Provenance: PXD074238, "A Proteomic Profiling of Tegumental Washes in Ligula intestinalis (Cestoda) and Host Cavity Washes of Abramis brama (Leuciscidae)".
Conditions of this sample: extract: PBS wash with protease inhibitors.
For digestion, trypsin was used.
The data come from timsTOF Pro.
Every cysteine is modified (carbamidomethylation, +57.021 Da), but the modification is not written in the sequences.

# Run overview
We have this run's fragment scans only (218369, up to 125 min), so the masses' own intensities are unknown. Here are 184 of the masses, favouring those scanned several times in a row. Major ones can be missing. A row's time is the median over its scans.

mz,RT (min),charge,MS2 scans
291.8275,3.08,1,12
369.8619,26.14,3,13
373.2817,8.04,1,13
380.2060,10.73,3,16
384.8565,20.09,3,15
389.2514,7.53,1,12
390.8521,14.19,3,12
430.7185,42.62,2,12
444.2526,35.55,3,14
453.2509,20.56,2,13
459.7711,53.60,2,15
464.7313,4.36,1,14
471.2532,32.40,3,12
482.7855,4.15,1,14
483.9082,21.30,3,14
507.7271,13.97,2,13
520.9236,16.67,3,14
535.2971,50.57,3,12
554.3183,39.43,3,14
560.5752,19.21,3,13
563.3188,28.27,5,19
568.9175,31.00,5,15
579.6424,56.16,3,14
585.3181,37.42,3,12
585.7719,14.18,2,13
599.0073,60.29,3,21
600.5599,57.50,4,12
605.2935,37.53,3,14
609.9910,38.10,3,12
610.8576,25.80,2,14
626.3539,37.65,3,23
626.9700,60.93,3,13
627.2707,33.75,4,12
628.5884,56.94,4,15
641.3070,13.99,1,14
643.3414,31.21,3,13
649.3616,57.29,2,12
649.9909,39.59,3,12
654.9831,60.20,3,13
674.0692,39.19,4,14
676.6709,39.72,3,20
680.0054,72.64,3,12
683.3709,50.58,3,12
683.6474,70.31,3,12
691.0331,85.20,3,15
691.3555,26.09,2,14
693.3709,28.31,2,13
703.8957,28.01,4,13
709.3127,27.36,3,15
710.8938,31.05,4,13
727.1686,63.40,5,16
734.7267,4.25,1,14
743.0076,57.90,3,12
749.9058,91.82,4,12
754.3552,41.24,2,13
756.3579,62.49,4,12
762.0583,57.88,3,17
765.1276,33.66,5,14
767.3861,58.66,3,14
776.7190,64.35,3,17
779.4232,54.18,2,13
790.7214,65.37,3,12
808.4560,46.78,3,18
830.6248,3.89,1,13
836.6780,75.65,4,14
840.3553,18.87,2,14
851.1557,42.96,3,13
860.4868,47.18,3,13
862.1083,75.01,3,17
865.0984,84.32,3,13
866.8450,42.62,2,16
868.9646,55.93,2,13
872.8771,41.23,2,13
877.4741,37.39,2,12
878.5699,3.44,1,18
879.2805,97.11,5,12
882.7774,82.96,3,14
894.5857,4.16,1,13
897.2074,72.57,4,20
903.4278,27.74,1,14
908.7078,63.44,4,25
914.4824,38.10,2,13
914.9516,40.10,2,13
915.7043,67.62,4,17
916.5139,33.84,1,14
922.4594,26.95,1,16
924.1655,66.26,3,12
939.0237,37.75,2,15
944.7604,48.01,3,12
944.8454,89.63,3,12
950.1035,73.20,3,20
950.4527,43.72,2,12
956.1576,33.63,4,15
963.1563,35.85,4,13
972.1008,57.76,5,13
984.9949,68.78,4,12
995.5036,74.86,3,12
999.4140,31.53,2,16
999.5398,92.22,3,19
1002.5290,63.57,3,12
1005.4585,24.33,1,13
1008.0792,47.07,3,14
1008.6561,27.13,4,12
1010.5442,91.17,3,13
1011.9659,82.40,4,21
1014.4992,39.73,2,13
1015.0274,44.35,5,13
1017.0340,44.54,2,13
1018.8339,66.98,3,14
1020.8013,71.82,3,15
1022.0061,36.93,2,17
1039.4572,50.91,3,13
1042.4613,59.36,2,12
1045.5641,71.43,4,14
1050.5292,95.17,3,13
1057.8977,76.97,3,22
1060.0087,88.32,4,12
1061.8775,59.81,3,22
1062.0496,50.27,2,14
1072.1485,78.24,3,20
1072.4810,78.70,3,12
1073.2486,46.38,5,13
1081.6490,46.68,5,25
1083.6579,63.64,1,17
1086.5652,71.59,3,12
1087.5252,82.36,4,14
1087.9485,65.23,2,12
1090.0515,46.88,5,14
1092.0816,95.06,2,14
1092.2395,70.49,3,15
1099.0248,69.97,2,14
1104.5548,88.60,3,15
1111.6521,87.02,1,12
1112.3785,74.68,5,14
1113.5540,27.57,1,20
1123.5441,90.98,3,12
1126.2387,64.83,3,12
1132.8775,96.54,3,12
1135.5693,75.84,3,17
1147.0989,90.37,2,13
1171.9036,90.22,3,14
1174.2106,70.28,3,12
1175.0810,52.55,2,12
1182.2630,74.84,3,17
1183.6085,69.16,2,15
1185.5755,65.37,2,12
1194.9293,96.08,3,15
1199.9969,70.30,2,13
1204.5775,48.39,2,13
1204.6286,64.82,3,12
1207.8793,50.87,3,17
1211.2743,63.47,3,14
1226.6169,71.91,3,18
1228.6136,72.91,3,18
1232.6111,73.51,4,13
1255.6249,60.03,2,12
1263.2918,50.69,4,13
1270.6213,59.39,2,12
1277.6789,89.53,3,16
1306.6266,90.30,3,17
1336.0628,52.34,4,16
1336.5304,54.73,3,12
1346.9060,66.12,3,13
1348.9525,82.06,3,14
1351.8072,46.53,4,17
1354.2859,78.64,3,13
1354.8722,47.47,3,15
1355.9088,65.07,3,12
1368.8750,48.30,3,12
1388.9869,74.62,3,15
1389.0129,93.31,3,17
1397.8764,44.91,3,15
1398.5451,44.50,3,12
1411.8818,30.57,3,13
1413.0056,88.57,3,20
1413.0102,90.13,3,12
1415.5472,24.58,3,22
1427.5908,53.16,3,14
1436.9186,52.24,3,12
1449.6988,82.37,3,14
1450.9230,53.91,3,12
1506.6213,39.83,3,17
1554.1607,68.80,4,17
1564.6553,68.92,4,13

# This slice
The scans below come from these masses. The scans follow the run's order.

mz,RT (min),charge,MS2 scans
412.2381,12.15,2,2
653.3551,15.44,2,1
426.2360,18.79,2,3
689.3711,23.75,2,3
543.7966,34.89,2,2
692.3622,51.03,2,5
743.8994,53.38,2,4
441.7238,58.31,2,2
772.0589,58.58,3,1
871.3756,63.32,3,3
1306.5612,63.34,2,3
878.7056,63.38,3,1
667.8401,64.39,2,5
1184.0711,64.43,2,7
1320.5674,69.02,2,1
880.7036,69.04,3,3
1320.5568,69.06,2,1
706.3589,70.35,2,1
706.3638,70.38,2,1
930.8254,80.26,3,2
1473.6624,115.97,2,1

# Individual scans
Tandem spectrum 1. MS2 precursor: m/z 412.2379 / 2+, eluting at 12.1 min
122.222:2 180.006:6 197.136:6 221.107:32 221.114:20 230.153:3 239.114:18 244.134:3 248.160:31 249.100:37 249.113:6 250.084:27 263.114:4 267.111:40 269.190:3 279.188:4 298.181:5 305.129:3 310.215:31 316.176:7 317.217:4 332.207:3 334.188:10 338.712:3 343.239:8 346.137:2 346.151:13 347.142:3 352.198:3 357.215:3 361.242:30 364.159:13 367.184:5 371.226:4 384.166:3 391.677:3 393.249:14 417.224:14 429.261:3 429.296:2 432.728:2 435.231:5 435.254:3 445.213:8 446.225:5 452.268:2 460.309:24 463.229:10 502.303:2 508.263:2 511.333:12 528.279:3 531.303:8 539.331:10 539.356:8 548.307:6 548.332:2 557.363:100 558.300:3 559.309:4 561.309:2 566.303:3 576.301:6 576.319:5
Proposed peptides:
1. EHPVLTK [0.60]
2. EHPVITK [0.20]
Matched peaks under the best match:
122.222 2 none
180.006 6 none
197.136 6 none
221.107 32 none
221.114 20 none
230.153 3 y(2)-H2O
239.114 18 a(2)
244.134 3 none
248.160 31 y(2)
249.100 37 b(2)-H2O
249.113 6 none
250.084 27 none
263.114 4 none
267.111 40 b(2)
269.190 3 none
279.188 4 y(5)(2+)
298.181 5 none
305.129 3 none
310.215 31 none
316.176 7 none
317.217 4 none
332.207 3 none
334.188 10 HPV internal
338.712 3 y(6)-H2O(2+)
343.239 8 y(3)-H2O
346.137 2 none
346.151 13 b(3)-H2O
347.142 3 none
352.198 3 none
357.215 3 none
361.242 30 y(3)
364.159 13 b(3)
367.184 5 none
371.226 4 none
384.166 3 none
391.677 3 none
393.249 14 none
417.224 14 none
429.261 3 none
429.296 2 none
432.728 2 none
435.231 5 a(4)
435.254 3 none
445.213 8 b(4)-H2O
446.225 5 none
452.268 2 none
460.309 24 y(4)
463.229 10 b(4)
502.303 2 none
508.263 2 none
511.333 12 none
528.279 3 none
531.303 8 none
539.331 10 none
539.356 8 y(5)-H2O
548.307 6 none
548.332 2 none
557.363 100 y(5)
558.300 3 b(5)-H2O
559.309 4 none
561.309 2 none
566.303 3 none
576.301 6 none
576.319 5 b(5)

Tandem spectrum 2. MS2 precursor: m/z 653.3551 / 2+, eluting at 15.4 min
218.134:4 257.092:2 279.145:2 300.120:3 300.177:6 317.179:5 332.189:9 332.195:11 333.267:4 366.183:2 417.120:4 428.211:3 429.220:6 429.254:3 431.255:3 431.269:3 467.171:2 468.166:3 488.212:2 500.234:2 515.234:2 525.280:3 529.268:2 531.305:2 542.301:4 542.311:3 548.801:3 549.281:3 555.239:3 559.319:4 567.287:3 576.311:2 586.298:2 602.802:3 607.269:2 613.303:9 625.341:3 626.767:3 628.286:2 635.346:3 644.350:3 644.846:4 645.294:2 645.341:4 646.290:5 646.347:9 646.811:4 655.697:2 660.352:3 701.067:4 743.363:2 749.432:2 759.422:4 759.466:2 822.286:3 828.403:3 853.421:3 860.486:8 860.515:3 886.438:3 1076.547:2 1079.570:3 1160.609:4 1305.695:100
Proposed peptides:
1. KTSETLSQVGQK [0.99]
Matched peaks:
218.134 4 none
257.092 2 none
279.145 2 none
300.120 3 none
300.177 6 none
317.179 5 b(3)
332.189 9 none
332.195 11 y(3)
333.267 4 none
366.183 2 none
417.120 4 none
428.211 3 b(4)-H2O
429.220 6 b(8)-H2O(2+)
429.254 3 none
431.255 3 y(4)
431.269 3 none
467.171 2 none
468.166 3 none
488.212 2 none
500.234 2 none
515.234 2 none
525.280 3 none
529.268 2 b(5)-H2O
531.305 2 none
542.301 4 y(5)-NH3
542.311 3 none
548.801 3 none
549.281 3 none
555.239 3 none
559.319 4 y(5)
567.287 3 none
576.311 2 none
586.298 2 none
602.802 3 none
607.269 2 none
613.303 9 none
625.341 3 none
626.767 3 none
628.286 2 none
635.346 3 none
644.350 3 precursor-H2O(2+)
644.846 4 precursor-NH3(2+)
645.294 2 none
645.341 4 none
646.290 5 none
646.347 9 y(6)
646.811 4 none
655.697 2 none
660.352 3 b(6)
701.067 4 none
743.363 2 none
749.432 2 none
759.422 4 y(7)
759.466 2 none
822.286 3 none
828.403 3 none
853.421 3 none
860.486 8 y(8)
860.515 3 none
886.438 3 none
1076.547 2 y(10)
1079.570 3 none
1160.609 4 none
1305.695 100 precursor

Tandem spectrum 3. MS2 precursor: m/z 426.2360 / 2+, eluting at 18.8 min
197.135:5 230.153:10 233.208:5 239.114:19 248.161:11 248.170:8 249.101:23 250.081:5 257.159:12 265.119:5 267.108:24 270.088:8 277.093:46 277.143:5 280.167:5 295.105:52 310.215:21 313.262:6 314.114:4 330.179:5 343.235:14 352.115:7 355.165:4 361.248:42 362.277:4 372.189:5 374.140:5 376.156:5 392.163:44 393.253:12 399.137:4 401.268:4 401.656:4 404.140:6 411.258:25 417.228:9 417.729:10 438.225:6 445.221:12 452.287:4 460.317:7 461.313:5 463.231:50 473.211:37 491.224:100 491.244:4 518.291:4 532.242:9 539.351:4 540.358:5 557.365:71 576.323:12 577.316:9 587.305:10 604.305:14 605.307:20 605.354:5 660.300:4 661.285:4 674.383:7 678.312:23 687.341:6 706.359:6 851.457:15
Proposed peptides:
1. [Formyl]-EHPVLTK [0.80]
Matched peaks:
197.135 5 none
230.153 10 y(2)-H2O
233.208 5 none
239.114 19 none
248.161 11 y(2)
248.170 8 none
249.101 23 none
250.081 5 none
257.159 12 none
265.119 5 none
267.108 24 a(2)
270.088 8 none
277.093 46 b(2)-H2O
277.143 5 none
280.167 5 none
295.105 52 b(2)
310.215 21 PVL internal
313.262 6 none
314.114 4 none
330.179 5 none
343.235 14 y(3)-H2O
352.115 7 none
355.165 4 none
361.248 42 y(3)
362.277 4 none
372.189 5 none
374.140 5 b(3)-H2O
376.156 5 none
392.163 44 b(3)
393.253 12 none
399.137 4 none
401.268 4 none
401.656 4 none
404.140 6 none
411.258 25 PVLT internal
417.228 9 precursor-H2O(2+)
417.729 10 precursor-NH3(2+)
438.225 6 none
445.221 12 none
452.287 4 none
460.317 7 y(4)
461.313 5 none
463.231 50 a(4)
473.211 37 b(4)-H2O
491.224 100 b(4)
491.244 4 none
518.291 4 none
532.242 9 none
539.351 4 y(5)-H2O
540.358 5 none
557.365 71 y(5)
576.323 12 none
577.316 9 none
587.305 10 none
604.305 14 b(5)
605.307 20 none
605.354 5 none
660.300 4 none
661.285 4 none
674.383 7 none
678.312 23 none
687.341 6 b(6)-H2O
706.359 6 none
851.457 15 none

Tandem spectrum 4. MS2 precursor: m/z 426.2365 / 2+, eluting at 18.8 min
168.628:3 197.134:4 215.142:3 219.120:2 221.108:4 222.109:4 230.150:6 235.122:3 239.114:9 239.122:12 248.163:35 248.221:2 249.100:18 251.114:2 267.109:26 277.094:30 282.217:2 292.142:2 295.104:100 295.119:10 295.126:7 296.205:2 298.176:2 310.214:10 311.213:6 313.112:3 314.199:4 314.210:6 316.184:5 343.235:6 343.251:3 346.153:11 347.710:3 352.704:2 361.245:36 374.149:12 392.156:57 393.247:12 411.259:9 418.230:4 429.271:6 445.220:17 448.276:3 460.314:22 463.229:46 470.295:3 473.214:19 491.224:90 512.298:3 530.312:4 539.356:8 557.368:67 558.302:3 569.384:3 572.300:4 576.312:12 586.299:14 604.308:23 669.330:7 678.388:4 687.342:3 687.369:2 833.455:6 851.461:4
Proposed peptides:
1. [Formyl]-EHPVLTK [0.85]
Matched peaks:
168.628 3 none
197.134 4 none
215.142 3 none
219.120 2 none
221.108 4 none
222.109 4 none
230.150 6 y(2)-H2O
235.122 3 none
239.114 9 none
239.122 12 none
248.163 35 y(2)
248.221 2 none
249.100 18 none
251.114 2 none
267.109 26 a(2)
277.094 30 b(2)-H2O
282.217 2 none
292.142 2 none
295.104 100 b(2)
295.119 10 none
295.126 7 none
296.205 2 none
298.176 2 none
310.214 10 PVL internal
311.213 6 none
313.112 3 none
314.199 4 none
314.210 6 none
316.184 5 none
343.235 6 y(3)-H2O
343.251 3 none
346.153 11 none
347.710 3 none
352.704 2 none
361.245 36 y(3)
374.149 12 b(3)-H2O
392.156 57 b(3)
393.247 12 none
411.259 9 PVLT internal
418.230 4 none
429.271 6 none
445.220 17 none
448.276 3 none
460.314 22 y(4)
463.229 46 a(4)
470.295 3 none
473.214 19 b(4)-H2O
491.224 90 b(4)
512.298 3 none
530.312 4 none
539.356 8 y(5)-H2O
557.368 67 y(5)
558.302 3 none
569.384 3 none
572.300 4 none
576.312 12 a(5)
586.299 14 b(5)-H2O
604.308 23 b(5)
669.330 7 none
678.388 4 none
687.342 3 b(6)-H2O
687.369 2 none
833.455 6 none
851.461 4 precursor

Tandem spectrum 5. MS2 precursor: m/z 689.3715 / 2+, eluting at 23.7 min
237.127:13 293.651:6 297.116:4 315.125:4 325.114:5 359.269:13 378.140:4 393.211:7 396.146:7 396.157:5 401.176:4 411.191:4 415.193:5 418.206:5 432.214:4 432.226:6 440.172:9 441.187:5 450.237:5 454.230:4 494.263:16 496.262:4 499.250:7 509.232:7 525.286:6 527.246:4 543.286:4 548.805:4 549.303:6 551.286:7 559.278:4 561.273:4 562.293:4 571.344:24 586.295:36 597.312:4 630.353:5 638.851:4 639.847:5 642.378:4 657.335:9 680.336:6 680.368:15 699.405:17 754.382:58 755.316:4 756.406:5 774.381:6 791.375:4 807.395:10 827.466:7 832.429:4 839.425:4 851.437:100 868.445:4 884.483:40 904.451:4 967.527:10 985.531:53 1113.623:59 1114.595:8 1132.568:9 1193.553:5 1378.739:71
Proposed peptides: no reliable match

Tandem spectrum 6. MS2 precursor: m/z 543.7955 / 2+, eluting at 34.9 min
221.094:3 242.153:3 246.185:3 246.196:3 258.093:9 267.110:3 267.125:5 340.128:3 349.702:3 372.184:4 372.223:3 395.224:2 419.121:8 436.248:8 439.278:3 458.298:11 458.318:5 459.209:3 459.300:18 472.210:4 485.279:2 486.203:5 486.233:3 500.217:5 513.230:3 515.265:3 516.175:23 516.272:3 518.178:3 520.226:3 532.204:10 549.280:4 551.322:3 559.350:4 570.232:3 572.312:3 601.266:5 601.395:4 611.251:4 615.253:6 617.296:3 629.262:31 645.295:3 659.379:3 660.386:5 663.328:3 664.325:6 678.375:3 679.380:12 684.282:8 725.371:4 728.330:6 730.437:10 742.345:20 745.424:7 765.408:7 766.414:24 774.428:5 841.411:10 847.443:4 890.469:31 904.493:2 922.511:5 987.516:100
Proposed peptides:
1. VPCEEILVK [0.99]
Matched peaks:
221.094 3 none
242.153 3 none
246.185 3 y(2)
246.196 3 none
258.093 9 none
267.110 3 none
267.125 5 none
340.128 3 none
349.702 3 none
372.184 4 none
372.223 3 none
395.224 2 none
419.121 8 CEE internal
436.248 8 none
439.278 3 none
458.298 11 none
458.318 5 none
459.209 3 none
459.300 18 none
472.210 4 none
485.279 2 none
486.203 5 b(4)
486.233 3 none
500.217 5 none
513.230 3 none
515.265 3 none
516.175 23 PCEE internal
516.272 3 none
518.178 3 none
520.226 3 none
532.204 10 none
549.280 4 none
551.322 3 none
559.350 4 none
570.232 3 none
572.312 3 none
601.266 5 none
601.395 4 y(5)
611.251 4 none
615.253 6 b(5)
617.296 3 none
629.262 31 PCEEI internal
645.295 3 none
659.379 3 none
660.386 5 none
663.328 3 none
664.325 6 none
678.375 3 none
679.380 12 none
684.282 8 none
725.371 4 none
728.330 6 b(6)
730.437 10 y(6)
742.345 20 PCEEIL internal
745.424 7 none
765.408 7 none
766.414 24 none
774.428 5 none
841.411 10 b(7)
847.443 4 none
890.469 31 y(7)
904.493 2 none
922.511 5 none
987.516 100 y(8)

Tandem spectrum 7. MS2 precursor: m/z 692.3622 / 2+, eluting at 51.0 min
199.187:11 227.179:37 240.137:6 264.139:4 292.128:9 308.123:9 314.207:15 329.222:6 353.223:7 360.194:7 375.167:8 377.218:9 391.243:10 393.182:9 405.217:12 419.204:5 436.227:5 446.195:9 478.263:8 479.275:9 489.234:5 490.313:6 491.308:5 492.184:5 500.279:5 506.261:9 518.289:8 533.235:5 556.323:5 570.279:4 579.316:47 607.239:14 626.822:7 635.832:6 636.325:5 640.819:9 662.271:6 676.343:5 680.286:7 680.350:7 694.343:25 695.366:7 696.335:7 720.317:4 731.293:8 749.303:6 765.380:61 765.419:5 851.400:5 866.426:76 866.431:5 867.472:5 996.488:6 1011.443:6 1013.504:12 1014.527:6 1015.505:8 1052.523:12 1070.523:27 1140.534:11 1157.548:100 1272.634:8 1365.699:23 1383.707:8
Proposed peptides:
1. LLSGFTADTSMLK [0.99]
Matched peaks:
199.187 11 none
227.179 37 b(2)
240.137 6 none
264.139 4 none
292.128 9 SGF internal
308.123 9 none
314.207 15 b(3)
329.222 6 none
353.223 7 b(4)-H2O
360.194 7 none
375.167 8 none
377.218 9 none
391.243 10 y(3)
393.182 9 none
405.217 12 none
419.204 5 none
436.227 5 none
446.195 9 none
478.263 8 y(4)
479.275 9 none
489.234 5 none
490.313 6 none
491.308 5 none
492.184 5 none
500.279 5 b(5)-H2O
506.261 9 none
518.289 8 b(5)
533.235 5 none
556.323 5 none
570.279 4 y(11)-H2O(2+)
579.316 47 y(5)
607.239 14 none
626.822 7 y(12)-H2O(2+)
635.832 6 y(12)(2+)
636.325 5 none
640.819 9 none
662.271 6 none
676.343 5 y(6)-H2O
680.286 7 none
680.350 7 none
694.343 25 y(6)
695.366 7 none
696.335 7 none
720.317 4 none
731.293 8 none
749.303 6 none
765.380 61 y(7)
765.419 5 none
851.400 5 none
866.426 76 none
866.431 5 y(8)
867.472 5 none
996.488 6 y(9)-NH3
1011.443 6 none
1013.504 12 y(9)
1014.527 6 none
1015.505 8 none
1052.523 12 y(10)-H2O
1070.523 27 y(10)
1140.534 11 y(11)-NH3
1157.548 100 y(11)
1272.634 8 none
1365.699 23 none
1383.707 8 none

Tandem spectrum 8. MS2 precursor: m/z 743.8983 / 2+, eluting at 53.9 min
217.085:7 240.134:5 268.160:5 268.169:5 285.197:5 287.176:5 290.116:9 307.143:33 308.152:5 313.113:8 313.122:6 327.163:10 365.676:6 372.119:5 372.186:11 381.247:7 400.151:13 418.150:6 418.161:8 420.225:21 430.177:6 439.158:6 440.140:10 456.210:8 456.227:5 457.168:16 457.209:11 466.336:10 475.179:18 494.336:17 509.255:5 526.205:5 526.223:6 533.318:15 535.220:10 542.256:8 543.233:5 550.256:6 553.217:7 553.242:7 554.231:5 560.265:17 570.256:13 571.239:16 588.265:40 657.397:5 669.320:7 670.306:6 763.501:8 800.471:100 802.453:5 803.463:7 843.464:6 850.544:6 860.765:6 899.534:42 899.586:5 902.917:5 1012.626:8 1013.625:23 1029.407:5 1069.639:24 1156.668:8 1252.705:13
Proposed peptides:
1. DTNSGLVGPLLICK [0.99]
Matched peaks:
217.085 7 b(2)
240.134 5 none
268.160 5 none
268.169 5 none
285.197 5 none
287.176 5 none
290.116 9 y(2)-NH3
307.143 33 y(2)
308.152 5 none
313.113 8 b(3)-H2O
313.122 6 none
327.163 10 none
365.676 6 none
372.119 5 none
372.186 11 NSGL internal
381.247 7 GPLL internal
400.151 13 b(4)-H2O
418.150 6 none
418.161 8 b(4)
420.225 21 y(3)
430.177 6 none
439.158 6 none
440.140 10 none
456.210 8 none
456.227 5 none
457.168 16 b(5)-H2O
457.209 11 none
466.336 10 none
475.179 18 b(5)
494.336 17 none
509.255 5 none
526.205 5 none
526.223 6 none
533.318 15 y(4)
535.220 10 none
542.256 8 none
543.233 5 none
550.256 6 none
553.217 7 none
553.242 7 none
554.231 5 none
560.265 17 a(6)
570.256 13 b(6)-H2O
571.239 16 b(6)-NH3
588.265 40 b(6)
657.397 5 none
669.320 7 b(7)-H2O
670.306 6 b(7)-NH3
763.501 8 none
800.471 100 y(7)
802.453 5 none
803.463 7 none
843.464 6 none
850.544 6 none
860.765 6 none
899.534 42 y(8)
899.586 5 none
902.917 5 none
1012.626 8 y(9)
1013.625 23 none
1029.407 5 none
1069.639 24 y(10)
1156.668 8 y(11)
1252.705 13 y(12)-H2O

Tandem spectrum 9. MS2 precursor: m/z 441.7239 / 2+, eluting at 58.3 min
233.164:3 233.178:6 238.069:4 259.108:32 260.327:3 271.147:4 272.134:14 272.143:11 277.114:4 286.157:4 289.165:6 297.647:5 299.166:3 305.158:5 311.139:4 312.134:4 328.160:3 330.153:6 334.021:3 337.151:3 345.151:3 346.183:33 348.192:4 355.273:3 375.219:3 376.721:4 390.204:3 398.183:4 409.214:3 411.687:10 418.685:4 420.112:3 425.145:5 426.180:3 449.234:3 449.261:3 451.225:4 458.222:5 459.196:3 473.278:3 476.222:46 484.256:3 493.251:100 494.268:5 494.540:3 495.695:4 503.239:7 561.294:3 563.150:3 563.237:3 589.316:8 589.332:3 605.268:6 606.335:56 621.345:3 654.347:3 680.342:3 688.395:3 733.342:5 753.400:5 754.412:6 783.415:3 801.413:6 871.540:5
Proposed peptides:
1. [Acetyl]-SFLFGNR [0.99]
Matched peaks:
233.164 3 none
233.178 6 none
238.069 4 none
259.108 32 b(2)-H2O
260.327 3 none
271.147 4 none
272.134 14 y(2)-NH3
272.143 11 none
277.114 4 b(2)
286.157 4 none
289.165 6 y(2)
297.647 5 none
299.166 3 none
305.158 5 none
311.139 4 none
312.134 4 none
328.160 3 none
330.153 6 none
334.021 3 none
337.151 3 none
345.151 3 none
346.183 33 y(3)
348.192 4 none
355.273 3 none
375.219 3 none
376.721 4 none
390.204 3 b(3)
398.183 4 none
409.214 3 none
411.687 10 none
418.685 4 none
420.112 3 none
425.145 5 none
426.180 3 none
449.234 3 none
449.261 3 none
451.225 4 none
458.222 5 none
459.196 3 none
473.278 3 none
476.222 46 y(4)-NH3
484.256 3 none
493.251 100 y(4)
494.268 5 none
494.540 3 none
495.695 4 none
503.239 7 none
561.294 3 none
563.150 3 none
563.237 3 none
589.316 8 y(5)-NH3
589.332 3 none
605.268 6 none
606.335 56 y(5)
621.345 3 none
654.347 3 none
680.342 3 none
688.395 3 none
733.342 5 none
753.400 5 y(6)
754.412 6 none
783.415 3 none
801.413 6 none
871.540 5 none

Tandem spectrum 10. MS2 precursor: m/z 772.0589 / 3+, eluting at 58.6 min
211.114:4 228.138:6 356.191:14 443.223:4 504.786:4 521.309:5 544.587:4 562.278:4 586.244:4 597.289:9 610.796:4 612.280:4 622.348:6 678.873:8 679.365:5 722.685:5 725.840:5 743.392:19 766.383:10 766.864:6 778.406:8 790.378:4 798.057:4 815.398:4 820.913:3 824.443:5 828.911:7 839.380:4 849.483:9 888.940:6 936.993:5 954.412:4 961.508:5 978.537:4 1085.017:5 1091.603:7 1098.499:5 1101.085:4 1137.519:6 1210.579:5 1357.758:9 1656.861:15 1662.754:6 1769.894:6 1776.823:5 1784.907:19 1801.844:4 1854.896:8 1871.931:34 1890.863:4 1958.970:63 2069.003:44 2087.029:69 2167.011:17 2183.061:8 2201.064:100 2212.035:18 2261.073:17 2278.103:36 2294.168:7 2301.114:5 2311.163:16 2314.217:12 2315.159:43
Proposed peptides:
1. INQSSQNWHQLENLTNFIK [0.99]
Matched peaks:
211.114 4 none
228.138 6 b(2)
356.191 14 b(3)
443.223 4 b(4)
504.786 4 none
521.309 5 y(4)
544.587 4 none
562.278 4 none
586.244 4 none
597.289 9 none
610.796 4 none
612.280 4 b(10)(2+)
622.348 6 y(5)
678.873 8 y(11)(2+)
679.365 5 none
722.685 5 none
725.840 5 none
743.392 19 none
766.383 10 precursor-NH3(3+)
766.864 6 none
778.406 8 none
790.378 4 b(13)(2+)
798.057 4 none
815.398 4 none
820.913 3 none
824.443 5 none
828.911 7 none
839.380 4 none
849.483 9 y(7)
888.940 6 none
936.993 5 none
954.412 4 none
961.508 5 y(8)-NH3
978.537 4 y(8)
1085.017 5 none
1091.603 7 y(9)
1098.499 5 none
1101.085 4 none
1137.519 6 none
1210.579 5 none
1357.758 9 none
1656.861 15 y(13)
1662.754 6 none
1769.894 6 none
1776.823 5 b(15)-NH3
1784.907 19 y(14)
1801.844 4 none
1854.896 8 y(15)-NH3
1871.931 34 y(15)
1890.863 4 b(16)-NH3
1958.970 63 y(16)
2069.003 44 y(17)-H2O
2087.029 69 y(17)
2167.011 17 none
2183.061 8 y(18)-H2O
2201.064 100 y(18)
2212.035 18 none
2261.073 17 none
2278.103 36 none
2294.168 7 none
2301.114 5 none
2311.163 16 none
2314.217 12 none
2315.159 43 none

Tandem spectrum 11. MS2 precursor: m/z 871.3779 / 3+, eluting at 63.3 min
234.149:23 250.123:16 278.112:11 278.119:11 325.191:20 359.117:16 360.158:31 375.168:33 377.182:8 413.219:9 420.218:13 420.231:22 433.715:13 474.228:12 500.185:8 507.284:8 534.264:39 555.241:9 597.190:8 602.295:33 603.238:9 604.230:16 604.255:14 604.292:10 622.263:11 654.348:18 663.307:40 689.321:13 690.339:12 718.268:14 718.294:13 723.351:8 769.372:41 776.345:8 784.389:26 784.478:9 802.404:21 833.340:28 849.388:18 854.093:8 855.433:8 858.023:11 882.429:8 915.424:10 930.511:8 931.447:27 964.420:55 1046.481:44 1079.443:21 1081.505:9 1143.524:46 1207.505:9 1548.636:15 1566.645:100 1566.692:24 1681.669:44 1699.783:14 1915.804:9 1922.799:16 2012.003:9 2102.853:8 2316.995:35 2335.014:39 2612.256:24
Proposed peptides:
1. NYPVQSIEDPFDQDDWENWSK [0.99]
Matched peaks:
234.149 23 y(2)
250.123 16 a(2)
278.112 11 b(2)
278.119 11 none
325.191 20 none
359.117 16 DQD internal
360.158 31 none
375.168 33 b(3)
377.182 8 none
413.219 9 none
420.218 13 y(3)
420.231 22 none
433.715 13 none
474.228 12 b(4)
500.185 8 none
507.284 8 none
534.264 39 y(4)
555.241 9 none
597.190 8 none
602.295 33 b(5)
603.238 9 PFDQD internal
604.230 16 none
604.255 14 y(9)(2+)
604.292 10 none
622.263 11 none
654.348 18 PVQSIE internal
663.307 40 y(5)
689.321 13 b(6)
690.339 12 none
718.268 14 PFDQDD internal
718.294 13 none
723.351 8 none
769.372 41 none
776.345 8 none
784.389 26 b(7)-H2O
784.478 9 none
802.404 21 b(7)
833.340 28 none
849.388 18 y(6)
854.093 8 none
855.433 8 none
858.023 11 none
882.429 8 none
915.424 10 none
930.511 8 none
931.447 27 b(8)
964.420 55 y(7)
1046.481 44 b(9)
1079.443 21 y(8)
1081.505 9 none
1143.524 46 b(10)
1207.505 9 y(9)
1548.636 15 y(12)-H2O
1566.645 100 y(12)
1566.692 24 none
1681.669 44 y(13)
1699.783 14 none
1915.804 9 none
1922.799 16 none
2012.003 9 none
2102.853 8 none
2316.995 35 y(19)-H2O
2335.014 39 y(19)
2612.256 24 none

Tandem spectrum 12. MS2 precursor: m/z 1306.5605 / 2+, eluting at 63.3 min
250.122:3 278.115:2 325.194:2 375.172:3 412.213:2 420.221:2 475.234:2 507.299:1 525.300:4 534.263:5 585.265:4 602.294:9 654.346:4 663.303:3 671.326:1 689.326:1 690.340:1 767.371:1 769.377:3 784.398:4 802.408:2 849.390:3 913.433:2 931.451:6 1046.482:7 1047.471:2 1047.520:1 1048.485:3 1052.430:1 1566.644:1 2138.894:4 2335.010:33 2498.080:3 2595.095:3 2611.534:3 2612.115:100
Same neutral mass as scan 11, in a different charge state and at about the same time. Shared peaks include that scan's b(8), b(9), y(3), y(4), y(5), y(6), y(12) and y(19).
Proposed peptides:
1. NYPVQSIEDPFDQDDWENWSK [0.99]
Matched peaks:
250.122 3 a(2)
278.115 2 b(2)
325.194 2 none
375.172 3 b(3)
412.213 2 none
420.221 2 y(3)
475.234 2 none
507.299 1 none
525.300 4 PVQSI internal
534.263 5 y(4)
585.265 4 b(5)-NH3
602.294 9 b(5)
654.346 4 PVQSIE internal
663.303 3 y(5)
671.326 1 b(6)-H2O
689.326 1 b(6)
690.340 1 none
767.371 1 none
769.377 3 none
784.398 4 b(7)-H2O
802.408 2 b(7)
849.390 3 y(6)
913.433 2 b(8)-H2O
931.451 6 b(8)
1046.482 7 b(9)
1047.471 2 none
1047.520 1 none
1048.485 3 none
1052.430 1 none
1566.644 1 y(12)
2138.894 4 y(17)
2335.010 33 y(19)
2498.080 3 y(20)
2595.095 3 none
2611.534 3 none
2612.115 100 precursor

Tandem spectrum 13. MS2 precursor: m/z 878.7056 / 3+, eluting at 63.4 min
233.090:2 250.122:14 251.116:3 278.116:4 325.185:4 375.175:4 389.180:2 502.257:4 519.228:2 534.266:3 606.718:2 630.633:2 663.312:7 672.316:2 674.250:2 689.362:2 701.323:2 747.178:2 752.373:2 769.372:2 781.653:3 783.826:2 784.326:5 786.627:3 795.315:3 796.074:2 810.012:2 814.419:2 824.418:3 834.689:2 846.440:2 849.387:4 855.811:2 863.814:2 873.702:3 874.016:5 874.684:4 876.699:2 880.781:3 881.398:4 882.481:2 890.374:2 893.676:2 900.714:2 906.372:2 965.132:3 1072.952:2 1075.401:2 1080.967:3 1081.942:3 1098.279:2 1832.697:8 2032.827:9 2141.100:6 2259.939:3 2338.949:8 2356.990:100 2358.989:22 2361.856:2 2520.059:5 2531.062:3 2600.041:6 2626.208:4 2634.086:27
Proposed peptides:
1. NYPVQSIEDPFDQDDWENWSK with a sodium ion in place of a proton (+21.982 Da); the site is not settled [0.40]
Matched peaks:
233.090 2 none
250.122 14 none
251.116 3 none
278.116 4 b(2)
325.185 4 PVQ internal
375.175 4 none
389.180 2 none
502.257 4 none
519.228 2 none
534.266 3 y(4)
606.718 2 none
630.633 2 none
663.312 7 y(5)
672.316 2 none
674.250 2 none
689.362 2 none
701.323 2 none
747.178 2 none
752.373 2 none
769.372 2 none
781.653 3 none
783.826 2 none
784.326 5 none
786.627 3 none
795.315 3 none
796.074 2 none
810.012 2 none
814.419 2 none
824.418 3 none
834.689 2 none
846.440 2 none
849.387 4 y(6)
855.811 2 none
863.814 2 none
873.702 3 none
874.016 5 none
874.684 4 none
876.699 2 none
880.781 3 none
881.398 4 none
882.481 2 none
890.374 2 none
893.676 2 none
900.714 2 none
906.372 2 none
965.132 3 none
1072.952 2 none
1075.401 2 none
1080.967 3 none
1081.942 3 none
1098.279 2 none
1832.697 8 y(14)
2032.827 9 y(16)
2141.100 6 none
2259.939 3 y(18)
2338.949 8 none
2356.990 100 y(19)
2358.989 22 none
2361.856 2 none
2520.059 5 y(20)
2531.062 3 none
2600.041 6 none
2626.208 4 none
2634.086 27 precursor

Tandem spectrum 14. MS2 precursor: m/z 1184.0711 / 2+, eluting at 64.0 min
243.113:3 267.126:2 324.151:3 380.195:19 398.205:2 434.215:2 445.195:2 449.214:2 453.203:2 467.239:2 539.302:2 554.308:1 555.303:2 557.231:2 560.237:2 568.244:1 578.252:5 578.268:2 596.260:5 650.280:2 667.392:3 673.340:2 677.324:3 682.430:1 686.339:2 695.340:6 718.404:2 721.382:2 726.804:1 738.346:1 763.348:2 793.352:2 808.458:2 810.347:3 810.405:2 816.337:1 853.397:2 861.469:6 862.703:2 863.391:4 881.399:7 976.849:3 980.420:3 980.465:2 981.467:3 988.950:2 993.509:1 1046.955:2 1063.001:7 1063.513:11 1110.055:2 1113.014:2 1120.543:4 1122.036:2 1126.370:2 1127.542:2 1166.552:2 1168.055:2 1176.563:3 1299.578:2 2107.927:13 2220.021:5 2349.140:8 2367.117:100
Proposed peptides: unassigned

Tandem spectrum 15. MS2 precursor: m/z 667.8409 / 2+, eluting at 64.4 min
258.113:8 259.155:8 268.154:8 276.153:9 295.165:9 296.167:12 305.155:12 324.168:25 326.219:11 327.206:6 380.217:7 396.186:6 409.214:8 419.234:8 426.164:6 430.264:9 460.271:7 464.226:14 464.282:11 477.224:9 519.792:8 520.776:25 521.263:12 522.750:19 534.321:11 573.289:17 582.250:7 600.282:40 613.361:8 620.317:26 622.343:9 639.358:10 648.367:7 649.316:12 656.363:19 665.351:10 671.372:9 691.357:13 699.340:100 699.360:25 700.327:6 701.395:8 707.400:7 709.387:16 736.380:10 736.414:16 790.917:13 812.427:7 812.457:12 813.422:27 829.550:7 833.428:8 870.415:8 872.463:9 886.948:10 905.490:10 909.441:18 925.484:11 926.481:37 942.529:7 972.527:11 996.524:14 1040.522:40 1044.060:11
Proposed peptides:
1. YIAN[Deamidated]HVLNNLY [0.90]
Matched peaks:
258.113 8 none
259.155 8 none
268.154 8 none
276.153 9 none
295.165 9 y(2)
296.167 12 none
305.155 12 none
324.168 25 none
326.219 11 none
327.206 6 VLN internal
380.217 7 none
396.186 6 none
409.214 8 y(3)
419.234 8 none
426.164 6 none
430.264 9 none
460.271 7 none
464.226 14 none
464.282 11 none
477.224 9 none
519.792 8 none
520.776 25 none
521.263 12 y(9)-NH3(2+)
522.750 19 none
534.321 11 none
573.289 17 none
582.250 7 none
600.282 40 b(5)
613.361 8 none
620.317 26 none
622.343 9 none
639.358 10 none
648.367 7 none
649.316 12 none
656.363 19 none
665.351 10 none
671.372 9 none
691.357 13 none
699.340 100 b(6)
699.360 25 none
700.327 6 none
701.395 8 none
707.400 7 none
709.387 16 none
736.380 10 none
736.414 16 none
790.917 13 none
812.427 7 b(7)
812.457 12 none
813.422 27 none
829.550 7 none
833.428 8 none
870.415 8 none
872.463 9 y(7)
886.948 10 none
905.490 10 none
909.441 18 b(8)-NH3
925.484 11 none
926.481 37 b(8)
942.529 7 none
972.527 11 none
996.524 14 none
1040.522 40 b(9)
1044.060 11 none

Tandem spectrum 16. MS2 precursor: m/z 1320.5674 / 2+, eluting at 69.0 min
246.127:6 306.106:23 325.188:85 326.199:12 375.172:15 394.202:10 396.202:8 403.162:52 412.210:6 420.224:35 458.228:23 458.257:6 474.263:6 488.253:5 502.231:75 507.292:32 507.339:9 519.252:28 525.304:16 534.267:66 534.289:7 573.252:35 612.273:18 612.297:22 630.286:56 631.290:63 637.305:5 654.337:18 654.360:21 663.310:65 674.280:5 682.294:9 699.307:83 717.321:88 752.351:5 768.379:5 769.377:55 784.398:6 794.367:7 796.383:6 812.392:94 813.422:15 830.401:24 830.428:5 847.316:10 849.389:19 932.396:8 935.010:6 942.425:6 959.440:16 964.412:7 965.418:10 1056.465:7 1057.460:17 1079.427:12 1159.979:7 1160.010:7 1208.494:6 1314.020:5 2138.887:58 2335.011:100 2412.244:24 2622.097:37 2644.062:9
Against scan 11, the neutral mass is about 28.01 Da heavier. Shared peaks include that scan's y(3), y(4), y(5), y(6), y(7), y(8) and y(19). Moved by the same mass: scan 11's b(4) to 502.231, b(6) to 717.321, b(7) to 830.401, b(8) to 959.440.
Proposed peptides:
1. [Formyl]-NYPVQSIEDPFDQDDWENWSK [0.90]
Matched peaks:
246.127 6 none
306.106 23 b(2)
325.188 85 PVQ internal
326.199 12 none
375.172 15 a(3)
394.202 10 none
396.202 8 none
403.162 52 b(3)
412.210 6 none
420.224 35 y(3)
458.228 23 none
458.257 6 none
474.263 6 none
488.253 5 YPVQ internal
502.231 75 b(4)
507.292 32 none
507.339 9 none
519.252 28 none
525.304 16 PVQSI internal
534.267 66 y(4)
534.289 7 none
573.252 35 none
612.273 18 b(5)-H2O
612.297 22 none
630.286 56 b(5)
631.290 63 none
637.305 5 none
654.337 18 none
654.360 21 none
663.310 65 y(5)
674.280 5 none
682.294 9 none
699.307 83 b(6)-H2O
717.321 88 b(6)
752.351 5 none
768.379 5 none
769.377 55 none
784.398 6 none
794.367 7 none
796.383 6 none
812.392 94 b(7)-H2O
813.422 15 none
830.401 24 b(7)
830.428 5 none
847.316 10 none
849.389 19 y(6)
932.396 8 none
935.010 6 none
942.425 6 b(8)-NH3
959.440 16 b(8)
964.412 7 y(7)
965.418 10 none
1056.465 7 b(9)-H2O
1057.460 17 b(9)-NH3
1079.427 12 y(8)
1159.979 7 none
1160.010 7 none
1208.494 6 none
1314.020 5 none
2138.887 58 y(17)
2335.011 100 y(19)
2412.244 24 none
2622.097 37 none
2644.062 9 none

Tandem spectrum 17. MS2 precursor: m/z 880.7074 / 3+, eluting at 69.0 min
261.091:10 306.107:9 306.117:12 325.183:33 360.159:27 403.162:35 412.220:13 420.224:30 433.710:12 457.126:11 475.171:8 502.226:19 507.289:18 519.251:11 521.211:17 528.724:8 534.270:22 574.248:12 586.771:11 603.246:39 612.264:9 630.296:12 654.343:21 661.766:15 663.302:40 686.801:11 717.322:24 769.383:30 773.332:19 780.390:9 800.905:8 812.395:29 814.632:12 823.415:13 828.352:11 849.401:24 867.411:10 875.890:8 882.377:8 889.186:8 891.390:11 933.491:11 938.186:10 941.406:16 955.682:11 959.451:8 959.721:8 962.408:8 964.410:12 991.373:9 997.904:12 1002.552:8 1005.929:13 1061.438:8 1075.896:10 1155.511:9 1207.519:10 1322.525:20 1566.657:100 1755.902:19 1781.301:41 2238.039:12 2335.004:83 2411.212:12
Same neutral mass as scan 16, in a different charge state and at about the same time. Recurring here: scan 16's b(6), b(8), y(3), y(4), y(5), y(6), y(7) and y(19).
Proposed peptides:
1. [Formyl]-NYPVQSIEDPFDQDDWENWSK [0.90]
Matched peaks:
261.091 10 none
306.107 9 b(2)
306.117 12 none
325.183 33 none
360.159 27 DPF internal
403.162 35 b(3)
412.220 13 PVQS internal
420.224 30 y(3)
433.710 12 none
457.126 11 none
475.171 8 none
502.226 19 b(4)
507.289 18 none
519.251 11 none
521.211 17 none
528.724 8 none
534.270 22 y(4)
574.248 12 none
586.771 11 none
603.246 39 PFDQD internal
612.264 9 none
630.296 12 b(5)
654.343 21 PVQSIE internal
661.766 15 y(10)(2+)
663.302 40 y(5)
686.801 11 none
717.322 24 b(6)
769.383 30 none
773.332 19 none
780.390 9 none
800.905 8 none
812.395 29 b(7)-H2O
814.632 12 none
823.415 13 none
828.352 11 none
849.401 24 y(6)
867.411 10 none
875.890 8 none
882.377 8 none
889.186 8 none
891.390 11 none
933.491 11 none
938.186 10 none
941.406 16 none
955.682 11 none
959.451 8 b(8)
959.721 8 none
962.408 8 y(15)(2+)
964.410 12 y(7)
991.373 9 none
997.904 12 none
1002.552 8 none
1005.929 13 y(16)(2+)
1061.438 8 y(8)-H2O
1075.896 10 none
1155.511 9 none
1207.519 10 y(9)
1322.525 20 y(10)
1566.657 100 y(12)
1755.902 19 none
1781.301 41 none
2238.039 12 none
2335.004 83 y(19)
2411.212 12 none

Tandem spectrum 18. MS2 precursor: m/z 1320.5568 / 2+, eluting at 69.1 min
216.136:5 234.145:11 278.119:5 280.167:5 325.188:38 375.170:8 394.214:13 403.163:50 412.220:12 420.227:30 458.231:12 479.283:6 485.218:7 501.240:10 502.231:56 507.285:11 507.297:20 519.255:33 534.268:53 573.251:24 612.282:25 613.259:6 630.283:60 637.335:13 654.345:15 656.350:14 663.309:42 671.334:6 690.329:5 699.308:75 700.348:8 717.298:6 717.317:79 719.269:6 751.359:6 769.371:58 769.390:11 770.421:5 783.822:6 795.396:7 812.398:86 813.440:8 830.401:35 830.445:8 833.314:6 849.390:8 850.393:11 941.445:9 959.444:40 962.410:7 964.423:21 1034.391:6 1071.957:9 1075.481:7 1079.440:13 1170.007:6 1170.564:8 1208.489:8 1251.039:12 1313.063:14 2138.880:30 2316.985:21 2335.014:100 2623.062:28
Same neutral mass as scan 17, in a different charge state and at about the same time. The peaks in common include scan 17's b(8), y(3), y(4), y(5), y(6), y(7), y(15)(2+) and y(19).
Proposed peptides:
1. [Formyl]-NYPVQSIEDPFDQDDWENWSK [0.90]
Matched peaks:
216.136 5 y(2)-H2O
234.145 11 y(2)
278.119 5 none
280.167 5 none
325.188 38 PVQ internal
375.170 8 a(3)
394.214 13 none
403.163 50 b(3)
412.220 12 PVQS internal
420.227 30 y(3)
458.231 12 none
479.283 6 none
485.218 7 none
501.240 10 none
502.231 56 b(4)
507.285 11 none
507.297 20 none
519.255 33 none
534.268 53 y(4)
573.251 24 none
612.282 25 b(5)-H2O
613.259 6 b(5)-NH3
630.283 60 b(5)
637.335 13 none
654.345 15 PVQSIE internal
656.350 14 none
663.309 42 y(5)
671.334 6 none
690.329 5 none
699.308 75 b(6)-H2O
700.348 8 none
717.298 6 none
717.317 79 b(6)
719.269 6 none
751.359 6 none
769.371 58 none
769.390 11 none
770.421 5 none
783.822 6 y(12)(2+)
795.396 7 none
812.398 86 b(7)-H2O
813.440 8 none
830.401 35 b(7)
830.445 8 none
833.314 6 none
849.390 8 y(6)
850.393 11 none
941.445 9 b(8)-H2O
959.444 40 b(8)
962.410 7 y(15)(2+)
964.423 21 y(7)
1034.391 6 none
1071.957 9 none
1075.481 7 none
1079.440 13 y(8)
1170.007 6 none
1170.564 8 none
1208.489 8 none
1251.039 12 none
1313.063 14 none
2138.880 30 y(17)
2316.985 21 y(19)-H2O
2335.014 100 y(19)
2623.062 28 none

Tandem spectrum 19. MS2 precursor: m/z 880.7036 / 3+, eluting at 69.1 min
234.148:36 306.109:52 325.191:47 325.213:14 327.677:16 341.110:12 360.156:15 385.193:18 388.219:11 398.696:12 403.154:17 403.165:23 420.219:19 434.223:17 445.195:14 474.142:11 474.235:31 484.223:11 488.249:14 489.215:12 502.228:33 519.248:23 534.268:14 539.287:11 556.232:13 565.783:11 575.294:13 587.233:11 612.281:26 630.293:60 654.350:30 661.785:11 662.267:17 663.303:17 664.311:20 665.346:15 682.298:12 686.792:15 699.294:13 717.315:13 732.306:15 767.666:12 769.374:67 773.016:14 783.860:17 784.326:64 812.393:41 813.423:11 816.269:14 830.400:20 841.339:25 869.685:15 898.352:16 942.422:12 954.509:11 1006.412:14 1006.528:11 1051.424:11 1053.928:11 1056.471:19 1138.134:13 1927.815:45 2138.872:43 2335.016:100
The same neutral mass as scan 18, in a different charge state and at about the same time. The peaks in common include scan 18's b(6), b(7), y(2), y(3), y(4), y(5), y(17) and y(19).
Proposed peptides:
1. [Formyl]-NYPVQSIEDPFDQDDWENWSK [0.90]
Matched peaks:
234.148 36 y(2)
306.109 52 b(2)
325.191 47 none
325.213 14 none
327.677 16 none
341.110 12 none
360.156 15 DPF internal
385.193 18 none
388.219 11 none
398.696 12 none
403.154 17 none
403.165 23 b(3)
420.219 19 y(3)
434.223 17 none
445.195 14 SIED internal
474.142 11 DQDD internal
474.235 31 a(4)
484.223 11 b(4)-H2O
488.249 14 YPVQ internal
489.215 12 none
502.228 33 b(4)
519.248 23 none
534.268 14 y(4)
539.287 11 none
556.232 13 none
565.783 11 none
575.294 13 none
587.233 11 none
612.281 26 b(5)-H2O
630.293 60 b(5)
654.350 30 none
661.785 11 none
662.267 17 none
663.303 17 y(5)
664.311 20 none
665.346 15 none
682.298 12 none
686.792 15 none
699.294 13 none
717.315 13 b(6)
732.306 15 none
767.666 12 none
769.374 67 none
773.016 14 none
783.860 17 none
784.326 64 none
812.393 41 b(7)-H2O
813.423 11 none
816.269 14 none
830.400 20 b(7)
841.339 25 y(13)(2+)
869.685 15 none
898.352 16 none
942.422 12 b(8)-NH3
954.509 11 none
1006.412 14 none
1006.528 11 none
1051.424 11 none
1053.928 11 none
1056.471 19 b(9)-H2O
1138.134 13 none
1927.815 45 none
2138.872 43 y(17)
2335.016 100 y(19)

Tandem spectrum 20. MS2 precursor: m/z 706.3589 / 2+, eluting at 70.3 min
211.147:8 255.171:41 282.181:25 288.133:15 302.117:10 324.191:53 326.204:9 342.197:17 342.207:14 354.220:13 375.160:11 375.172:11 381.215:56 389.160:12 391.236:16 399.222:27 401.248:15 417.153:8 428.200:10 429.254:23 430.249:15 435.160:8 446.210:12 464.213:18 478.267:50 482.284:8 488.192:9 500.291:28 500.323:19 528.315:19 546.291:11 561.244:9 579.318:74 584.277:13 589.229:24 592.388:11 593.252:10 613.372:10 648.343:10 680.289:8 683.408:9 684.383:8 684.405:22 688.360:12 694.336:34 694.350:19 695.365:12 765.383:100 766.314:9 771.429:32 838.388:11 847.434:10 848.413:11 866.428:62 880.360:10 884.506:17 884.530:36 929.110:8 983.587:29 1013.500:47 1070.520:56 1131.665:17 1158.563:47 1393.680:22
Relative to scan 7, the neutral mass is about 27.99 Da heavier. Recurring here: scan 7's y(3), y(4), y(5), y(6), y(7), y(8), y(9) and y(10). Shifted by that mass: scan 7's b(2) to 255.171, b(3) to 342.207, b(5) to 546.291.
Proposed peptides:
1. [Formyl]-LLSGFTADTSMLK [0.90]
Matched peaks:
211.147 8 none
255.171 41 b(2)
282.181 25 none
288.133 15 none
302.117 10 none
324.191 53 b(3)-H2O
326.204 9 none
342.197 17 none
342.207 14 b(3)
354.220 13 none
375.160 11 none
375.172 11 none
381.215 56 b(4)-H2O
389.160 12 none
391.236 16 y(3)
399.222 27 b(4)
401.248 15 none
417.153 8 none
428.200 10 none
429.254 23 none
430.249 15 none
435.160 8 none
446.210 12 none
464.213 18 none
478.267 50 y(4)
482.284 8 none
488.192 9 none
500.291 28 none
500.323 19 none
528.315 19 none
546.291 11 b(5)
561.244 9 none
579.318 74 y(5)
584.277 13 none
589.229 24 none
592.388 11 none
593.252 10 none
613.372 10 none
648.343 10 none
680.289 8 none
683.408 9 none
684.383 8 none
684.405 22 none
688.360 12 none
694.336 34 none
694.350 19 y(6)
695.365 12 none
765.383 100 y(7)
766.314 9 none
771.429 32 none
838.388 11 none
847.434 10 none
848.413 11 y(8)-H2O
866.428 62 y(8)
880.360 10 none
884.506 17 none
884.530 36 none
929.110 8 none
983.587 29 none
1013.500 47 y(9)
1070.520 56 y(10)
1131.665 17 none
1158.563 47 none
1393.680 22 none

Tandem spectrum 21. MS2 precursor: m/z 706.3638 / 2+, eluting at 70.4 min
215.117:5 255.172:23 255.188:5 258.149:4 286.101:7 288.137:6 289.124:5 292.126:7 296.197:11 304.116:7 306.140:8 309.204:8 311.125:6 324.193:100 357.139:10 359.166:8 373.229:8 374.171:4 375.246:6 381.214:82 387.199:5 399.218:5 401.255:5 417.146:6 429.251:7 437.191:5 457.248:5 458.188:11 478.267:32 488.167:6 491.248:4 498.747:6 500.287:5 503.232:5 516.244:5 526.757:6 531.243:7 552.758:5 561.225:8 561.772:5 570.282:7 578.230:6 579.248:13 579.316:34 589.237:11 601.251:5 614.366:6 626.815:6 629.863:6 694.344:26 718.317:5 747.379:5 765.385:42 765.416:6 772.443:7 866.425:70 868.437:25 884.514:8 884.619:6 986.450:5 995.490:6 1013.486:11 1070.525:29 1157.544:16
Same precursor as scan 20 and at about the same time. The peaks in common include that scan's b(4), y(4), y(5), y(6), y(7), y(8), y(9) and y(10).
Proposed peptides:
1. [Formyl]-LLSGFTADTSMLK [0.90]
Matched peaks:
215.117 5 none
255.172 23 b(2)
255.188 5 none
258.149 4 none
286.101 7 DTS-H2O internal
288.137 6 none
289.124 5 none
292.126 7 SGF internal
296.197 11 none
304.116 7 DTS internal
306.140 8 none
309.204 8 none
311.125 6 none
324.193 100 b(3)-H2O
357.139 10 none
359.166 8 none
373.229 8 y(3)-H2O
374.171 4 none
375.246 6 none
381.214 82 b(4)-H2O
387.199 5 none
399.218 5 b(4)
401.255 5 none
417.146 6 none
429.251 7 none
437.191 5 none
457.248 5 none
458.188 11 none
478.267 32 y(4)
488.167 6 none
491.248 4 none
498.747 6 y(9)-NH3(2+)
500.287 5 none
503.232 5 none
516.244 5 none
526.757 6 y(10)-H2O(2+)
531.243 7 none
552.758 5 none
561.225 8 none
561.772 5 none
570.282 7 y(11)-H2O(2+)
578.230 6 none
579.248 13 none
579.316 34 y(5)
589.237 11 none
601.251 5 none
614.366 6 none
626.815 6 y(12)-H2O(2+)
629.863 6 none
694.344 26 y(6)
718.317 5 none
747.379 5 y(7)-H2O
765.385 42 y(7)
765.416 6 none
772.443 7 none
866.425 70 y(8)
868.437 25 none
884.514 8 none
884.619 6 none
986.450 5 none
995.490 6 y(9)-H2O
1013.486 11 y(9)
1070.525 29 y(10)
1157.544 16 y(11)

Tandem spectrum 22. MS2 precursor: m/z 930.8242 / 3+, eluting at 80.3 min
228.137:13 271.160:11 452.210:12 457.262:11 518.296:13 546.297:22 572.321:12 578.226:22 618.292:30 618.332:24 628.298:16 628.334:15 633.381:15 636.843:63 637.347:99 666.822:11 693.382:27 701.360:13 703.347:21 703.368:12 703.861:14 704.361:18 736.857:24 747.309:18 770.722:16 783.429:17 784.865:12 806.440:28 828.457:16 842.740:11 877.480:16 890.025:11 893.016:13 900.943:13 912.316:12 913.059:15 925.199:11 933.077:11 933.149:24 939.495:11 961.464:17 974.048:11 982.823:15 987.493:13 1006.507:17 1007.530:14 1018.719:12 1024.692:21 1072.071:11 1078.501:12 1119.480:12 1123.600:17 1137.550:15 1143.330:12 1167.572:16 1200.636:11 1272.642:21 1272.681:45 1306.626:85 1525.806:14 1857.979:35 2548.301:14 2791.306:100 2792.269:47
Proposed peptides:
1. SPTLFIFAENDAVIPLDQVTTLETR [0.90]
Matched peaks:
228.137 13 none
271.160 11 none
452.210 12 none
457.262 11 none
518.296 13 y(4)
546.297 22 b(5)
572.321 12 none
578.226 22 none
618.292 30 none
618.332 24 none
628.298 16 none
628.334 15 y(11)-NH3(2+)
633.381 15 none
636.843 63 y(11)(2+)
637.347 99 y(11)(2+) 13C
666.822 11 none
693.382 27 y(12)(2+)
701.360 13 none
703.347 21 none
703.368 12 y(6)-NH3
703.861 14 none
704.361 18 none
736.857 24 none
747.309 18 none
770.722 16 none
783.429 17 none
784.865 12 none
806.440 28 b(7)
828.457 16 none
842.740 11 none
877.480 16 b(8)
890.025 11 none
893.016 13 none
900.943 13 none
912.316 12 none
913.059 15 none
925.199 11 none
933.077 11 none
933.149 24 none
939.495 11 none
961.464 17 none
974.048 11 none
982.823 15 none
987.493 13 none
1006.507 17 b(9)
1007.530 14 none
1018.719 12 none
1024.692 21 none
1072.071 11 none
1078.501 12 none
1119.480 12 none
1123.600 17 none
1137.550 15 none
1143.330 12 none
1167.572 16 none
1200.636 11 none
1272.642 21 none
1272.681 45 y(11)
1306.626 85 b(12)
1525.806 14 none
1857.979 35 none
2548.301 14 none
2791.306 100 none
2792.269 47 none

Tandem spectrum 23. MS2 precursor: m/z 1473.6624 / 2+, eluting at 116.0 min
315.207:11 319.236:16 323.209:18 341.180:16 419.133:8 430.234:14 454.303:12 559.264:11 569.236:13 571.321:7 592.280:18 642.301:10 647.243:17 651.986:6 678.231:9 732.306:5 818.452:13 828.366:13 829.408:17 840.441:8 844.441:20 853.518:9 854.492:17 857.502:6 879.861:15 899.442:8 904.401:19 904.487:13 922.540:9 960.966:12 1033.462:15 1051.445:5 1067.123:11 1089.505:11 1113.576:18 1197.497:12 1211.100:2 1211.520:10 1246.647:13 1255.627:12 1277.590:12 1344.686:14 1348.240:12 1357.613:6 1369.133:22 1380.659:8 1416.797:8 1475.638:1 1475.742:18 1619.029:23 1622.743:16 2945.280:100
Proposed peptides:
1. VIILNNWEMCANMFGTFEDTEDPAK via the M+1 peak [0.65]
2. VIILN[Deamidated]NWEMCANMFGTFEDTEDPAK [0.10]
3. VIILNNWEMCAN[Deamidated]MFGTFEDTEDPAK [0.05]
4. VIILNN[Deamidated]WEMCANMFGTFEDTEDPAK [0.05]
Matched peaks under the best match:
315.207 11 y(3)
319.236 16 none
323.209 18 none
341.180 16 none
419.133 8 none
430.234 14 y(4)
454.303 12 none
559.264 11 y(5)
569.236 13 none
571.321 7 none
592.280 18 none
642.301 10 y(6)-H2O
647.243 17 none
651.986 6 none
678.231 9 none
732.306 5 none
818.452 13 none
828.366 13 y(15)-NH3(2+)
829.408 17 none
840.441 8 none
844.441 20 none
853.518 9 none
854.492 17 none
857.502 6 none
879.861 15 none
899.442 8 none
904.401 19 y(8)
904.487 13 none
922.540 9 none
960.966 12 none
1033.462 15 y(9)-H2O
1051.445 5 y(9)
1067.123 11 none
1089.505 11 none
1113.576 18 b(9)
1197.497 12 none
1211.100 2 none
1211.520 10 none
1246.647 13 none
1255.627 12 b(10)-H2O
1277.590 12 none
1344.686 14 none
1348.240 12 none
1357.613 6 none
1369.133 22 none
1380.659 8 none
1416.797 8 none
1475.638 1 none
1475.742 18 none
1619.029 23 none
1622.743 16 none
2945.280 100 none

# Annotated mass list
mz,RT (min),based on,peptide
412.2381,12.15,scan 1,EHPVLTK (uncertain)
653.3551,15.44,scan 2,KTSETLSQVGQK
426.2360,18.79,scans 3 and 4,[Formyl]-EHPVLTK
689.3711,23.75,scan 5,not assigned
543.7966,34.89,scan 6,VPCEEILVK
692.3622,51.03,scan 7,LLSGFTADTSMLK
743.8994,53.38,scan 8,DTNSGLVGPLLICK
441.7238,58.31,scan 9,[Acetyl]-SFLFGNR
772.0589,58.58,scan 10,INQSSQNWHQLENLTNFIK
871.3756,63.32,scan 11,NYPVQSIEDPFDQDDWENWSK
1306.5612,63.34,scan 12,NYPVQSIEDPFDQDDWENWSK
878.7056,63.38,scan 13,NYPVQSIEDPFDQDDWENWSK + a sodium ion in place of a proton (+21.982 Da) (site open) (only a guess)
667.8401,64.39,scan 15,YIAN[Deamidated]HVLNNLY
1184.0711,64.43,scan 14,not assigned
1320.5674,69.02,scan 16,[Formyl]-NYPVQSIEDPFDQDDWENWSK
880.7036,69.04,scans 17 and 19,[Formyl]-NYPVQSIEDPFDQDDWENWSK
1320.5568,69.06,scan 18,[Formyl]-NYPVQSIEDPFDQDDWENWSK
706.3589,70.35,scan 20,[Formyl]-LLSGFTADTSMLK
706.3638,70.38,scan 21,[Formyl]-LLSGFTADTSMLK
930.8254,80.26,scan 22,SPTLFIFAENDAVIPLDQVTTLETR
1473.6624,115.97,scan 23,VIILNNWEMCANMFGTFEDTEDPAK via the M+1 peak (uncertain)